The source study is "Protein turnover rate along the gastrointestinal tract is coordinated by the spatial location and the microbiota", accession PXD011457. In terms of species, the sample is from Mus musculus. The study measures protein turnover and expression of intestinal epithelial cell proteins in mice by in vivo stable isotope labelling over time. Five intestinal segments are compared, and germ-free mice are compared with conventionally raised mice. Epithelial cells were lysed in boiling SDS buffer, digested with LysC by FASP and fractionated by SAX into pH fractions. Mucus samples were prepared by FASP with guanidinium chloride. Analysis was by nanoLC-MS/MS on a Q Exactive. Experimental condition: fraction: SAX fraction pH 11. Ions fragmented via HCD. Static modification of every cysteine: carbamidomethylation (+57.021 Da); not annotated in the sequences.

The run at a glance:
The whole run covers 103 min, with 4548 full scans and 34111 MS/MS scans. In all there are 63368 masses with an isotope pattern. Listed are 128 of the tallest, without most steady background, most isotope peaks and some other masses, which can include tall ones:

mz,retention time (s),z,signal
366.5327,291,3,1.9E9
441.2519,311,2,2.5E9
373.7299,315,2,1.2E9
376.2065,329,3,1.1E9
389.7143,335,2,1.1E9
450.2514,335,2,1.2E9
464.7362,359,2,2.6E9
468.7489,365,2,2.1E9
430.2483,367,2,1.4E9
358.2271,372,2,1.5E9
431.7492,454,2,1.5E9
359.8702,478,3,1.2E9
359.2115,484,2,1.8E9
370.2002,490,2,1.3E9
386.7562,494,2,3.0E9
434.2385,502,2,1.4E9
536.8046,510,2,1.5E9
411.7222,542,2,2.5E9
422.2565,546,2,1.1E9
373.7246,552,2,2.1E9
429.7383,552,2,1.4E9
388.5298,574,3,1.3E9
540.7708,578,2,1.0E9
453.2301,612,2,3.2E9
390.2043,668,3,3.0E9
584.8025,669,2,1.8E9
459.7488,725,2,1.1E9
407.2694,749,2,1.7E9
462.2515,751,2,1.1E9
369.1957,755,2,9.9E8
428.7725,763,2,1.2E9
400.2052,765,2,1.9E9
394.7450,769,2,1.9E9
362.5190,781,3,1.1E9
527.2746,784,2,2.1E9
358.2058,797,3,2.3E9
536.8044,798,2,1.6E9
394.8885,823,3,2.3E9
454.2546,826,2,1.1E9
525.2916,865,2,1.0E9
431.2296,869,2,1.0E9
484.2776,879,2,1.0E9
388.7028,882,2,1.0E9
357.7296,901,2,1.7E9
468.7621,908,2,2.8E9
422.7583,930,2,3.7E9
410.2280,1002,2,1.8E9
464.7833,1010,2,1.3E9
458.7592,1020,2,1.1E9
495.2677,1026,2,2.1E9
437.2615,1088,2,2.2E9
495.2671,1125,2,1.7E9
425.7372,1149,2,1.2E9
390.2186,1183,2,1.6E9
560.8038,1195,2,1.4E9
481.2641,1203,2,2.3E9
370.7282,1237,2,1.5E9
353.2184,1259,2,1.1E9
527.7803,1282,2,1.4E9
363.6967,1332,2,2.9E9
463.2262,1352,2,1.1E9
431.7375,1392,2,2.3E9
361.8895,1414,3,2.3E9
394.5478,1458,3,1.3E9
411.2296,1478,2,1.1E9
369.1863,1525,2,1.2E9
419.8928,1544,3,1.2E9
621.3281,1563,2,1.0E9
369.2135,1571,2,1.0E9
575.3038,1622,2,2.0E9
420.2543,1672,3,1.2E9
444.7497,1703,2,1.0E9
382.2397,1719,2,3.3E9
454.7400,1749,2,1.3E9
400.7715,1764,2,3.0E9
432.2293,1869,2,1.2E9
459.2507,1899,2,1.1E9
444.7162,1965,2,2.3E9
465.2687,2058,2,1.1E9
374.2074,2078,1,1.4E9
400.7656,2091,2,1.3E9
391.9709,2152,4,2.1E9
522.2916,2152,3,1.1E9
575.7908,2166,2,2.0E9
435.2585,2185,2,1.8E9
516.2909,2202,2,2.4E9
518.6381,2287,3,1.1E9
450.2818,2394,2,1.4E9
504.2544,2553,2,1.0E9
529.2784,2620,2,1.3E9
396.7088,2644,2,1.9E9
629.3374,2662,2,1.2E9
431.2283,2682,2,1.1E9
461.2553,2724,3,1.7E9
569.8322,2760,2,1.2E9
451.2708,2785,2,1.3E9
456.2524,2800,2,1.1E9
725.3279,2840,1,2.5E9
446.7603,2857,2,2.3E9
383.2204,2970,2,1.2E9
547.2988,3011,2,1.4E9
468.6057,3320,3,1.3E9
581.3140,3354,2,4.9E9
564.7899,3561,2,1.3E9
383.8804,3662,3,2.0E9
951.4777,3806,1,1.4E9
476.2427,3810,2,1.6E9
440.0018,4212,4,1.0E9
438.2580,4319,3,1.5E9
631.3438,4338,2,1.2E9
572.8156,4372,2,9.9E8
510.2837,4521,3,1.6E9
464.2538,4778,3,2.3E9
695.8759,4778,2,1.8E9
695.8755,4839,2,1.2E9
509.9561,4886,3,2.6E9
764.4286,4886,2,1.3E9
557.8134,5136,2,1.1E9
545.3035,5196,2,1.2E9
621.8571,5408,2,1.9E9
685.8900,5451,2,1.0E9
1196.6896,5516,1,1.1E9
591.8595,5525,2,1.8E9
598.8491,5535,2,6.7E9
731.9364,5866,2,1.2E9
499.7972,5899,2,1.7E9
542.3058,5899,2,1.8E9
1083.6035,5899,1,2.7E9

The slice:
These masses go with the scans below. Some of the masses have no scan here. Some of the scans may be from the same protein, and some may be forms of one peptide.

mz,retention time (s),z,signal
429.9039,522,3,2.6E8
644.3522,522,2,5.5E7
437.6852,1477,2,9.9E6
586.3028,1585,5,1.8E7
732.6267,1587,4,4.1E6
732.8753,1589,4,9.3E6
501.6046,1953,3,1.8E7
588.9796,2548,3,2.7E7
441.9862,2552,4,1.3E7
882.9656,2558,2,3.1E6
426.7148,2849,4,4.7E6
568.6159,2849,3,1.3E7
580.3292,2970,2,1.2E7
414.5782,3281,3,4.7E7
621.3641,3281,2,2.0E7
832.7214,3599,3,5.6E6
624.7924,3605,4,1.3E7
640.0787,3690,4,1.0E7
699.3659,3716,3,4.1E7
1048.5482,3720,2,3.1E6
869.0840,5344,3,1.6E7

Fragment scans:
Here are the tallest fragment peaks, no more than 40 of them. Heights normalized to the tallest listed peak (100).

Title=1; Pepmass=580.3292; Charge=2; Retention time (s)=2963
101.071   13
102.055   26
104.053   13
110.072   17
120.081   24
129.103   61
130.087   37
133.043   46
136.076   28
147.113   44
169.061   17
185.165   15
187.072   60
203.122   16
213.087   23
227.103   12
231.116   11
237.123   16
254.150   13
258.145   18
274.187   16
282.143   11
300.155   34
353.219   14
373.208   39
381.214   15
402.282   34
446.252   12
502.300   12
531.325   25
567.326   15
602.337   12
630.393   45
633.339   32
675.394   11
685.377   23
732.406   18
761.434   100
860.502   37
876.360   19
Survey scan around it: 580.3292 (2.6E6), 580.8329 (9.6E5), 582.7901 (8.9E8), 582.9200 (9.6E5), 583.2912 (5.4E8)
Ions assigned:
y1 +K 147.113
y3 +VR 402.282
y4 +E 531.325
y5 +V 630.393
y6 +M 761.434
y7 +V 860.502
b2 +EG 187.072
b3 +L 300.155
y1-18 129.103
y1-17 130.087
b2-18 169.061
b3-18 282.143
a1 102.055
internal-VM-28 203.122
internal-VM 231.116
Imm-M 104.053
Sequence: EGLVMVEVRK
Match confidence: 99%

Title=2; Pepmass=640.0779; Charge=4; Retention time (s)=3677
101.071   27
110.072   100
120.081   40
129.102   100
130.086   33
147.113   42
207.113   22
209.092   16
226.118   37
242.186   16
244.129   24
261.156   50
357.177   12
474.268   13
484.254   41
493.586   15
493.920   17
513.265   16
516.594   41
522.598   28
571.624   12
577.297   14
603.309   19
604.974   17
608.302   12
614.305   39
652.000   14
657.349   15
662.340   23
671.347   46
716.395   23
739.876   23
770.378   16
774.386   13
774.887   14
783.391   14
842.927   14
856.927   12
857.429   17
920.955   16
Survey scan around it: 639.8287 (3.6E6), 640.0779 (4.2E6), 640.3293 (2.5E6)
Ions assigned:
y1 +K 147.113
y2 +N 261.156
y4 +NV 474.268
y5 +E 603.309
y6 +L 716.395
b6 770.378
b11(2+) 671.347
b12(2+) +H 739.876
b12(3+) 493.586
b13(2+) +S 783.391
b13(3+) 522.598
b14(2+) +F 856.927
b14(3+) 571.624
b15(2+) +Q 920.955
b15(3+) 614.305
b16(3+) +L 652.000
y1-18 129.102
y1-17 130.086
y2-17 244.129
b11-18(2+) 662.340
b13-18(2+) 774.386
a1 101.071
internal-QLD 357.177
Imm-H 110.072
Imm-F 120.081
b12(3+) 13C 493.920
b13-18(2+) 13C 774.887
b14(2+) 13C 857.429
Sequence: QREQLDRIQSSHSFQLENVNK isolated at M+1
Match confidence: 99%

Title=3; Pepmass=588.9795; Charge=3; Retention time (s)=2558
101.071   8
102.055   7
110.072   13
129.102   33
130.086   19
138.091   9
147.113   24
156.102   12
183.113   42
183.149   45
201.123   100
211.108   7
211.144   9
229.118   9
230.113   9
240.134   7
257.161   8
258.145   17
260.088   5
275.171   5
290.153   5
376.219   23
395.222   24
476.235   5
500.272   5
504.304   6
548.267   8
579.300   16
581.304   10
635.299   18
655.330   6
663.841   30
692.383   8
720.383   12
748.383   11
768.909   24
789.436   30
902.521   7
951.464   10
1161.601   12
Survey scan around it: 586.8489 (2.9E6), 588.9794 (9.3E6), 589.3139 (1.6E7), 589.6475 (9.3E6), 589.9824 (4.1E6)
Ions assigned:
y1 +K 147.113
y2 +Q 275.171
y2(2+) 138.091
y3 +T 376.219
y5 +GD 548.267
y6 +S 635.299
y7 +I 748.383
y12(2+) 663.841
y13(2+) +I 720.383
y14(2+) +P 768.909
b2 +EV 229.118
b8 902.521
y1-18 129.102
y1-17 130.086
y2-18 257.161
y2-17 258.145
y12-17(2+) 655.330
b2-18 211.108
b9-18(2+) 500.272
a1 102.055
a2 201.123
internal-PI-28 183.149
internal-PI 211.144
internal-TQ 230.113
internal-SGD 260.088
internal-PIHR 504.304
Imm-Q 101.071
Imm-H 110.072
Sequence: EVPIHRVADISGDTQK
Match confidence: 99%

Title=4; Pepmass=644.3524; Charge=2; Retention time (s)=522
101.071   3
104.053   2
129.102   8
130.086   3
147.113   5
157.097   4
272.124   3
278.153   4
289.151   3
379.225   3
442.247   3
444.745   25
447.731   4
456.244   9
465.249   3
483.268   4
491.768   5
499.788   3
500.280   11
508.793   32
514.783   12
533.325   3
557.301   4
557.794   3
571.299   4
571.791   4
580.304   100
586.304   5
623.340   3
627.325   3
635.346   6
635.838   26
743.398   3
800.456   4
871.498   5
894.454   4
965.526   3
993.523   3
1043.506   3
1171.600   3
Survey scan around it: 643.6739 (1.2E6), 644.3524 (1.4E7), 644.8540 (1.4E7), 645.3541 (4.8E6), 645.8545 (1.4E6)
Ions assigned:
y1 +K 147.113
y2 +M 278.153
y4 +RV 533.325
y8(2+) 508.793
b2 +VG 157.097
b3 +D 272.124
b8(2+) 456.244
b10(2+) +VM 571.299
y1-17 130.086
y6-17 800.456
y7-17 871.498
y8-17(2+) 500.280
y9-18(2+) 557.301
y9-17(2+) 557.794
y10-17 1171.600
y10-17(2+) 586.304
b8-17 894.454
b8-17(2+) 447.731
b9-17 993.523
a2 129.102
precursor-18(2+) 635.346
precursor-17(2+) 635.838
Imm-Q 101.071
Imm-M 104.053
Sequence: VGDQAQRRVMK
Match confidence: 99%

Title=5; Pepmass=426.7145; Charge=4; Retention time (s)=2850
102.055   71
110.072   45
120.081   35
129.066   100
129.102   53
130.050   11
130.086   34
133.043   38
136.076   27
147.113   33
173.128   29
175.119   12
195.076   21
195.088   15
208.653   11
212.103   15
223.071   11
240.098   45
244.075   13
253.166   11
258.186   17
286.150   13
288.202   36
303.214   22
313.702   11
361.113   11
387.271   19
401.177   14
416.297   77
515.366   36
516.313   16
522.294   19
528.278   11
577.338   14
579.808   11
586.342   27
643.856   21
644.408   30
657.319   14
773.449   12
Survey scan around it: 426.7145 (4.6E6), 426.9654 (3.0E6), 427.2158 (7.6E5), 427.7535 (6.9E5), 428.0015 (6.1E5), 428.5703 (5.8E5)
Ions assigned:
y1 +K 147.113
y2 +R 303.214
y3 +I 416.297
y3(2+) 208.653
y4 +V 515.366
y4(2+) 258.186
y5 +E 644.408
y6 +E 773.449
y9(2+) +ERI 586.342
y10(2+) +D 643.856
y1-18 129.102
y1-17 130.086
y5-18(2+) 313.702
y9-18(2+) 577.338
b2-18 240.098
a1 102.055
internal-ER 286.150
internal-DER 401.177
internal-ERIE 528.278
Imm-C(cam) 133.043
Sequence: EQCDERIEEVIRK
Match confidence: 99%

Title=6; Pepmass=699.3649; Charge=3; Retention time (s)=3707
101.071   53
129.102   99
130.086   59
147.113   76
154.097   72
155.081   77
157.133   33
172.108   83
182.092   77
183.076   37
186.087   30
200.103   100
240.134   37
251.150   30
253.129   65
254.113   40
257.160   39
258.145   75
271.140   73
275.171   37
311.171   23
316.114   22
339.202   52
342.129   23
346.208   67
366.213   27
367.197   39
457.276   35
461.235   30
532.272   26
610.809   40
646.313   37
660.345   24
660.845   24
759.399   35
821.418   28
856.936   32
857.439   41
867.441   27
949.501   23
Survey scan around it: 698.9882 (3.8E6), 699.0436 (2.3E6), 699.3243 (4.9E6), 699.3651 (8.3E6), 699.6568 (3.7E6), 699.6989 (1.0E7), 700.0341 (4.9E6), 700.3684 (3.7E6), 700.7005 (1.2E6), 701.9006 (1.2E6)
Ions assigned:
y1 +K 147.113
y2 +Q 275.171
y3 +A 346.208
y4 +D 461.235
y5 +A 532.272
y6 +N 646.313
y7 +L 759.399
y15(2+) 821.418
y16(2+) +A 856.936
b2 +QA 200.103
b3 +A 271.140
y1-18 129.102
y1-17 130.086
y2-18 257.160
y2-17 258.145
b2-18 182.092
b2-17 183.076
b3-18 253.129
b3-17 254.113
b4-18 366.213
b4-17 367.197
b12-18(2+) 610.809
b13-18(2+) 660.345
a1 101.071
a2 172.108
internal-NA 186.087
b13-18(2+) 13C 660.845
y16(2+) 13C 857.439
Sequence: QAALAGNDRNINVLNADAQK
Match confidence: 99%

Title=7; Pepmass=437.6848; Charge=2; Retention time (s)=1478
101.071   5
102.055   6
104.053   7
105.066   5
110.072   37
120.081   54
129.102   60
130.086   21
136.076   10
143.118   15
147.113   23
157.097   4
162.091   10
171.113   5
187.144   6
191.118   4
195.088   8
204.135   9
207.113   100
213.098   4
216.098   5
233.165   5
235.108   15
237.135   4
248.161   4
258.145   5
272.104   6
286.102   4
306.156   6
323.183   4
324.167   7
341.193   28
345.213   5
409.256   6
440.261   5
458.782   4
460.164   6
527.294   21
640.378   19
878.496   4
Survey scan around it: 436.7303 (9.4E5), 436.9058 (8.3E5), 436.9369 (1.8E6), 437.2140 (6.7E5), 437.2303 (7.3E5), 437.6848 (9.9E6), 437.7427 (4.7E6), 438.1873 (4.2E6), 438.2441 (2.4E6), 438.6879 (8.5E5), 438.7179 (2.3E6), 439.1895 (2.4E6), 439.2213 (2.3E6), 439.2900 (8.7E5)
Ions assigned: none
Sequence: unidentified

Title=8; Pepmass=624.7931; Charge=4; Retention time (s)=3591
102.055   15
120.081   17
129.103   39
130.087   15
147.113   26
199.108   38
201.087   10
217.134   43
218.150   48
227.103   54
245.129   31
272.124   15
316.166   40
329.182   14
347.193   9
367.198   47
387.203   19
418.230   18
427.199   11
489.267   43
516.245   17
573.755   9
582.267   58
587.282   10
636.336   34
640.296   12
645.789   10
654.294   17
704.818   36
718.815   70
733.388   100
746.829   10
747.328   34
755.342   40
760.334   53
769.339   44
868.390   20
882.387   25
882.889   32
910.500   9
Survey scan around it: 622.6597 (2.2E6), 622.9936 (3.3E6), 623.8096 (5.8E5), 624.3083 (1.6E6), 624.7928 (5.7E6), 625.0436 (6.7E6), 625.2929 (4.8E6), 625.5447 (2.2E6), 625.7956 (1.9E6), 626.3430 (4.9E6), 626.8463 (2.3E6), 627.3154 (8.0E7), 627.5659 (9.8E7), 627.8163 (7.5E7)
Ions assigned:
y1 +K 147.113
y2 +A 218.150
y3 +E 347.193
y4 +A 418.230
y5 +A 489.267
y6 +F 636.336
y7 +P 733.388
y7(2+) 367.198
b9(2+) 582.267
b11(2+) +GS 654.294
b12(2+) +E 718.815
b13(2+) +T 769.339
b15(2+) +PE 882.387
b20(3+) 760.334
y1-18 129.103
y1-17 130.087
y3-18 329.182
b8-17(2+) 516.245
b9-17(2+) 573.755
internal-PT 199.108
internal-AE 201.087
internal-PF-28 217.134
internal-PE 227.103
internal-PF 245.129
internal-AAE 272.124
internal-PFA 316.166
internal-PFAA 387.203
internal-PFAAEA 587.282
Imm-E 102.055
Imm-F 120.081
b15(2+) 13C 882.889
Sequence: CPTFRRETDGSETPEPFAAEAK
Match confidence: 99%

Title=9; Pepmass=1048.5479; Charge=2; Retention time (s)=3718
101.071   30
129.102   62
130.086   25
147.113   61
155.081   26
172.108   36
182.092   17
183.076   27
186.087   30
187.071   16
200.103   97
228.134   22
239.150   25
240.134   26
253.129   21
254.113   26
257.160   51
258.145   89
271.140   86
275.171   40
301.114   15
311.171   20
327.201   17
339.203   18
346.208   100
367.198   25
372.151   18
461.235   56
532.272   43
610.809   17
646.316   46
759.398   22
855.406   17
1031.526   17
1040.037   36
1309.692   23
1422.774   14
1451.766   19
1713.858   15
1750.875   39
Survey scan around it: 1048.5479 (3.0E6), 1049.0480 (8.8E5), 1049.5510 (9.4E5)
Same neutral mass as scan 6, at another charge and at about the same time. The peaks in common include that scan's b3, y1, y2, y3, y4, y5, y6 and y7.
Ions assigned:
y1 +K 147.113
y2 +Q 275.171
y3 +A 346.208
y4 +D 461.235
y5 +A 532.272
y6 +N 646.316
y7 +L 759.398
b2 +QA 200.103
b3 +A 271.140
b17 1750.875
y1-18 129.102
y1-17 130.086
y2-18 257.160
y2-17 258.145
b2-18 182.092
b2-17 183.076
b3-18 253.129
b3-17 254.113
b4-17 367.198
b12-18(2+) 610.809
a1 101.071
a2 172.108
precursor-17(2+) 1040.037
internal-NA 186.087
internal-AD 187.071
internal-NI 228.134
internal-NAD 301.114
internal-INV 327.201
internal-NADA 372.151
Sequence: QAALAGNDRNINVLNADAQK
Match confidence: 90%

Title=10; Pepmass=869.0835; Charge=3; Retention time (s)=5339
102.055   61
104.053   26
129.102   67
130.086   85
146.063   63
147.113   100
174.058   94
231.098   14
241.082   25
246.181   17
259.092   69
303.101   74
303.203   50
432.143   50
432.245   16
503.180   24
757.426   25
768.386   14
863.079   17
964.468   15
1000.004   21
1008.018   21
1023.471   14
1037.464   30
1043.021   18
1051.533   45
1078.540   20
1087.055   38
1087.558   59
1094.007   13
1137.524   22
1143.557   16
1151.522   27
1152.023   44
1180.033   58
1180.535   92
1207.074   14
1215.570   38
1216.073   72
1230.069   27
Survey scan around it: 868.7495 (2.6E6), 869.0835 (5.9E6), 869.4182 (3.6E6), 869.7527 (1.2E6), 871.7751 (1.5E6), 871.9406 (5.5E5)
Ions assigned:
y1 +K 147.113
y2 +V 246.181
y3 +G 303.203
y4 +E 432.245
y13(2+) 757.426
y19(2+) 1008.018
y20(2+) +S 1051.533
y21(2+) +A 1087.055
b21(2+) 1152.023
b22(2+) +G 1180.535
b23(2+) +V 1230.069
y1-18 129.102
y1-17 130.086
y20-17(2+) 1043.021
y21-17(2+) 1078.540
precursor-18(3+) 863.079
internal-EE-28 231.098
internal-EE-18 241.082
internal-EE 259.092
Imm-E 102.055
Imm-M 104.053
y21(2+) 13C 1087.558
Sequence: [+43.0058]-MEEASGSAGNDRVRNLQSEVEGVK
Match confidence: 30%

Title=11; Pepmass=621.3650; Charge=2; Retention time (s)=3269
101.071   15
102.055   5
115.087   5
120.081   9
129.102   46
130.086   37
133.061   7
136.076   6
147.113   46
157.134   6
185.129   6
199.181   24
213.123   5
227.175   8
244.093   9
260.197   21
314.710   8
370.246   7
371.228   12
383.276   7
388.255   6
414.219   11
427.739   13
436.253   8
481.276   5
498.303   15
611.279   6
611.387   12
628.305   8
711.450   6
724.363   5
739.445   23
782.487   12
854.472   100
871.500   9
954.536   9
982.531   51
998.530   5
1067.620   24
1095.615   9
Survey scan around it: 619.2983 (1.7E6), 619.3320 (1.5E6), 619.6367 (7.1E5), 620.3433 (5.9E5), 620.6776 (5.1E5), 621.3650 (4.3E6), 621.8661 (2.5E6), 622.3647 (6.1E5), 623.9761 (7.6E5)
Ions assigned:
y1 +K 147.113
y2 +L 260.197
y3 +Q 388.255
b2 +LI 227.175
b3 +R 383.276
b4 +D 498.303
b5 +L 611.387
b6 +Q 739.445
b7 +D 854.472
b7(2+) 427.739
b8 +Q 982.531
b9 +L 1095.615
y1-18 129.102
y1-17 130.086
y3-18 370.246
y3-17 371.228
y8-17 998.530
b4-17 481.276
a2 199.181
a6 711.450
a8 954.536
a9 1067.620
internal-QD 244.093
Imm-Q 101.071
Sequence: LIRDLQDQLK
Match confidence: 99%

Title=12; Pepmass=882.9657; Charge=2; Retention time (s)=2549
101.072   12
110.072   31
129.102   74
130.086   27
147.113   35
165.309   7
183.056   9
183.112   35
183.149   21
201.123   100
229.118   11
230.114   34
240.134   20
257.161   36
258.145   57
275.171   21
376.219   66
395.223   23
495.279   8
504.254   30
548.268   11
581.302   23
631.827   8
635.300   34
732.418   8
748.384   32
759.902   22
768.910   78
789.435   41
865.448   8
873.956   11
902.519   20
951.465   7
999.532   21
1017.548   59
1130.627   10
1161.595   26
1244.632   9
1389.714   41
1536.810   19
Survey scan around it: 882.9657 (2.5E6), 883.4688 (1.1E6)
The same neutral mass as scan 3, at another charge and at about the same time. Shared peaks include scan 3's b8, y1, y2, y3, y5, y6, y7 and y14(2+).
Ions assigned:
y1 +K 147.113
y2 +Q 275.171
y3 +T 376.219
y5 +GD 548.268
y6 +S 635.300
y7 +I 748.384
y14 1536.810
y14(2+) 768.910
b2 +EV 229.118
b6 732.418
b8 +VA 902.519
b9 +D 1017.548
b10 +I 1130.627
b13 +SGD 1389.714
y1-18 129.102
y1-17 130.086
y2-18 257.161
y2-17 258.145
y14-18(2+) 759.902
b9-18 999.532
a2 201.123
precursor-18(2+) 873.956
internal-TQ 230.114
Imm-Q 101.072
Imm-H 110.072
Sequence: EVPIHRVADISGDTQK
Match confidence: 99%

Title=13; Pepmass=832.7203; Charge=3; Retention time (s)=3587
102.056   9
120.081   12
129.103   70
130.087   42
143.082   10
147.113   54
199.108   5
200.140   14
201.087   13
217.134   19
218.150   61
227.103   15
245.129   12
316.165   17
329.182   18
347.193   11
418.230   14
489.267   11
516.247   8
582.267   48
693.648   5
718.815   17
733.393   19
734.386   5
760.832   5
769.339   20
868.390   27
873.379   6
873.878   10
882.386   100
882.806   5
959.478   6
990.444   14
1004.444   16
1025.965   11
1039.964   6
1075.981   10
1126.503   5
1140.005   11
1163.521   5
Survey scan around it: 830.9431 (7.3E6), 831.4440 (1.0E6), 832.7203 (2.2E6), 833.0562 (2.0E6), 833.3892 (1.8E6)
The same neutral mass as scan 8, in a different charge state and at about the same time. Recurring here: scan 8's b13(2+), b15(2+), y1, y2, y3, y4, y5 and y7.
Ions assigned:
y1 +K 147.113
y2 +A 218.150
y3 +E 347.193
y4 +A 418.230
y5 +A 489.267
y7 +PF 733.393
y9 +PE 959.478
b9 1163.521
b9(2+) 582.267
b12(2+) +GSE 718.815
b13(2+) +T 769.339
b15(2+) +PE 882.386
b17(2+) +PF 1004.444
b18(2+) +A 1039.964
b20(2+) +AE 1140.005
y1-18 129.103
y1-17 130.087
y2-18 200.140
y3-18 329.182
b13-17(2+) 760.832
b15-18(2+) 873.379
b15-17(2+) 873.878
internal-AA 143.082
internal-PT 199.108
internal-AE 201.087
internal-PF-28 217.134
internal-PE 227.103
internal-PF 245.129
internal-PFA 316.165
internal-PFAAE 516.247
Imm-E 102.056
Imm-F 120.081
Sequence: CPTFRRETDGSETPEPFAAEAK
Match confidence: 90%

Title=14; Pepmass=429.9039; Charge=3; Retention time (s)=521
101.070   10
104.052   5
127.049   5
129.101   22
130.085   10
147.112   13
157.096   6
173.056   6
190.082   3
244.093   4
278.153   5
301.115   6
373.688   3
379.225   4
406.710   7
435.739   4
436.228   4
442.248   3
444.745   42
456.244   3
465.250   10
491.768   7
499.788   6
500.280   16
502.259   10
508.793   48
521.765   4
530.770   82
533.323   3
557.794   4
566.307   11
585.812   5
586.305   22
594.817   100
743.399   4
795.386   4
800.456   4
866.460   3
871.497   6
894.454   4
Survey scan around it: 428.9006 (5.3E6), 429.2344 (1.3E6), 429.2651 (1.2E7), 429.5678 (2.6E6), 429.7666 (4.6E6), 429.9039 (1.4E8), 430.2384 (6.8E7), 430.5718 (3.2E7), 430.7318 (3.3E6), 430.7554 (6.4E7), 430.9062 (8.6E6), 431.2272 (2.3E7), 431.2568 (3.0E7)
Same neutral mass as scan 4, at another charge and at about the same time. Shared peaks include that scan's b2, b8(2+), y1, y2, y4 and y8(2+).
Ions assigned:
y1 +K 147.112
y2 +M 278.153
y4 +RV 533.323
y8(2+) 508.793
y9(2+) +D 566.307
y10(2+) +G 594.817
b2 +VG 157.096
b8(2+) 456.244
y1-17 130.085
y6-17 800.456
y7-17 871.497
y8-17(2+) 500.280
y9-17(2+) 557.794
y10-18(2+) 585.812
y10-17(2+) 586.305
b8-17 894.454
a2 129.101
internal-GD 173.056
internal-DQ 244.093
internal-GDQ 301.115
Imm-Q 101.070
Imm-M 104.052
Sequence: VGDQAQRRVMK
Match confidence: 99%

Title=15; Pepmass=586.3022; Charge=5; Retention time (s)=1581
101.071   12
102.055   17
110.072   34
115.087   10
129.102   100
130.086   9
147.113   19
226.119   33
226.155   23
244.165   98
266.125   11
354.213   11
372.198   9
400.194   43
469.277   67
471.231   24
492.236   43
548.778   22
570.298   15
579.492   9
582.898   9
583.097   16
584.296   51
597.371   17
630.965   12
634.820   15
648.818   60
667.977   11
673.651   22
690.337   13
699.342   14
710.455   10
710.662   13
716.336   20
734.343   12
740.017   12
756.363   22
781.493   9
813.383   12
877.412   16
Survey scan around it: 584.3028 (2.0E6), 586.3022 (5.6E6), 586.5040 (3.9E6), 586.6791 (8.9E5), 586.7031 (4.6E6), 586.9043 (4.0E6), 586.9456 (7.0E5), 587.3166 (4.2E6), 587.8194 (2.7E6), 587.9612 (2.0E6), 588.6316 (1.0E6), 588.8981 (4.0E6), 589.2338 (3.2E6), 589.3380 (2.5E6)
Ions assigned:
y1 +K 147.113
y2 +P 244.165
y4 +PQ 469.277
y5 +K 597.371
y6 +L 710.455
y7 +A 781.493
b3 +RNE 400.194
b4 +A 471.231
b9(2+) 492.236
b10(2+) +L 548.778
b11(2+) +A 584.296
b12(2+) +E 648.818
b13(2+) +T 699.342
b14(2+) +N 756.363
b15(2+) +N 813.383
b16(2+) +Q 877.412
b17(3+) +H 630.965
b18(3+) +Q 673.651
b19(3+) +Q 716.336
b20(3+) +A 740.017
y1-18 129.102
y1-17 130.086
y2-18 226.155
y3-18 354.213
b13-18(2+) 690.337
a3 372.198
precursor-17(5+) 582.898
internal-PQ 226.119
internal-QH 266.125
Imm-Q 101.071
Imm-E 102.055
Imm-H 110.072
precursor-17(5+) 13C 583.097
Sequence: RNEAPGSRDLAETNNQHQQALKPQPK
Match confidence: 99%

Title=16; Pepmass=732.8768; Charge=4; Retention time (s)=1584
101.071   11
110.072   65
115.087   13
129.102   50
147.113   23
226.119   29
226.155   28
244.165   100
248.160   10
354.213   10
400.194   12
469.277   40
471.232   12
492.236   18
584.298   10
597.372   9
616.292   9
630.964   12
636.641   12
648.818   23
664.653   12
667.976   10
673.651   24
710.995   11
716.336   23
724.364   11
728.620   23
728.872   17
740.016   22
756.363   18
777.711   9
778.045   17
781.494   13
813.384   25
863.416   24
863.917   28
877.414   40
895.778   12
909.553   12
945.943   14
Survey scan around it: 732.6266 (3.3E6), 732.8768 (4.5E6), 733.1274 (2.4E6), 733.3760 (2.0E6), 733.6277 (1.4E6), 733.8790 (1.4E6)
Ions assigned:
y1 +K 147.113
y2 +P 244.165
y4 +PQ 469.277
y5 +K 597.372
y7 +AL 781.494
y8 +Q 909.553
b3 +RNE 400.194
b4 +A 471.232
b9(2+) 492.236
b11(2+) +LA 584.298
b12(2+) +E 648.818
b14(2+) +TN 756.363
b15(2+) +N 813.384
b16(2+) +Q 877.414
b17(2+) +H 945.943
b17(3+) 630.964
b18(3+) +Q 673.651
b19(3+) +Q 716.336
b20(3+) +A 740.016
b21(3+) +L 777.711
y1-18 129.102
y2-18 226.155
y3-18 354.213
internal-PQ 226.119
Imm-Q 101.071
Imm-H 110.072
b21(3+) 13C 778.045
Sequence: RNEAPGSRDLAETNNQHQQALKPQPK isolated at M+1
Match confidence: 99%

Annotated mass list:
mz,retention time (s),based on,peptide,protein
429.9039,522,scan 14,VGDQAQRRVMK,Actr3
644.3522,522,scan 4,VGDQAQRRVMK,Actr3
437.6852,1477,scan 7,unassigned,-
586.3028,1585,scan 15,RNEAPGSRDLAETNNQHQQALKPQPK,Golm1
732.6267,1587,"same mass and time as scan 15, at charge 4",RNEAPGSRDLAETNNQHQQALKPQPK,Golm1
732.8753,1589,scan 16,RNEAPGSRDLAETNNQHQQALKPQPK isolated at M+1,Golm1
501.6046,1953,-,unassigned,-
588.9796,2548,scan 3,EVPIHRVADISGDTQK,Snd1
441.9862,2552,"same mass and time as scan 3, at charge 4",EVPIHRVADISGDTQK,Snd1
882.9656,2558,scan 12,EVPIHRVADISGDTQK,Snd1
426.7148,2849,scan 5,EQCDERIEEVIRK,Golm1
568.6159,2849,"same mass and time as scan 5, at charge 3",EQCDERIEEVIRK,Golm1
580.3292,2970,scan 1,EGLVMVEVRK,Snd1
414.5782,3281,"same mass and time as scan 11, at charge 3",LIRDLQDQLK,Golm1
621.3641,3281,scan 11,LIRDLQDQLK,Golm1
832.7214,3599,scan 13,CPTFRRETDGSETPEPFAAEAK,Snd1
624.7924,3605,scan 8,CPTFRRETDGSETPEPFAAEAK,Snd1
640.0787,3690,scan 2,QREQLDRIQSSHSFQLENVNK isolated at M+1,Golm1
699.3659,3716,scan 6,QAALAGNDRNINVLNADAQK,Golm1
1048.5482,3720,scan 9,QAALAGNDRNINVLNADAQK,Golm1
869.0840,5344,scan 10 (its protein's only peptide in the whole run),[+43.0058]-MEEASGSAGNDRVRNLQSEVEGVK (only a guess),"Vamp8, if the peptide is right (rests on one peptide)"

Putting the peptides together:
- Scans 1, 3, 8, 12 and 13: 3 peptides of Staphylococcal nuclease domain-containing protein 1 (Snd1, Q78PY7). These scans cover residues 228-249, 498-513 and 858-867 of its 910 residues.
- Scans 2, 5, 6, 9, 11, 15 and 16: 5 peptides of Golgi membrane protein 1 (Golm1, Q91XA2). These scans cover residues 77-97, 116-125, 168-206 and 346-365 of its 393 residues.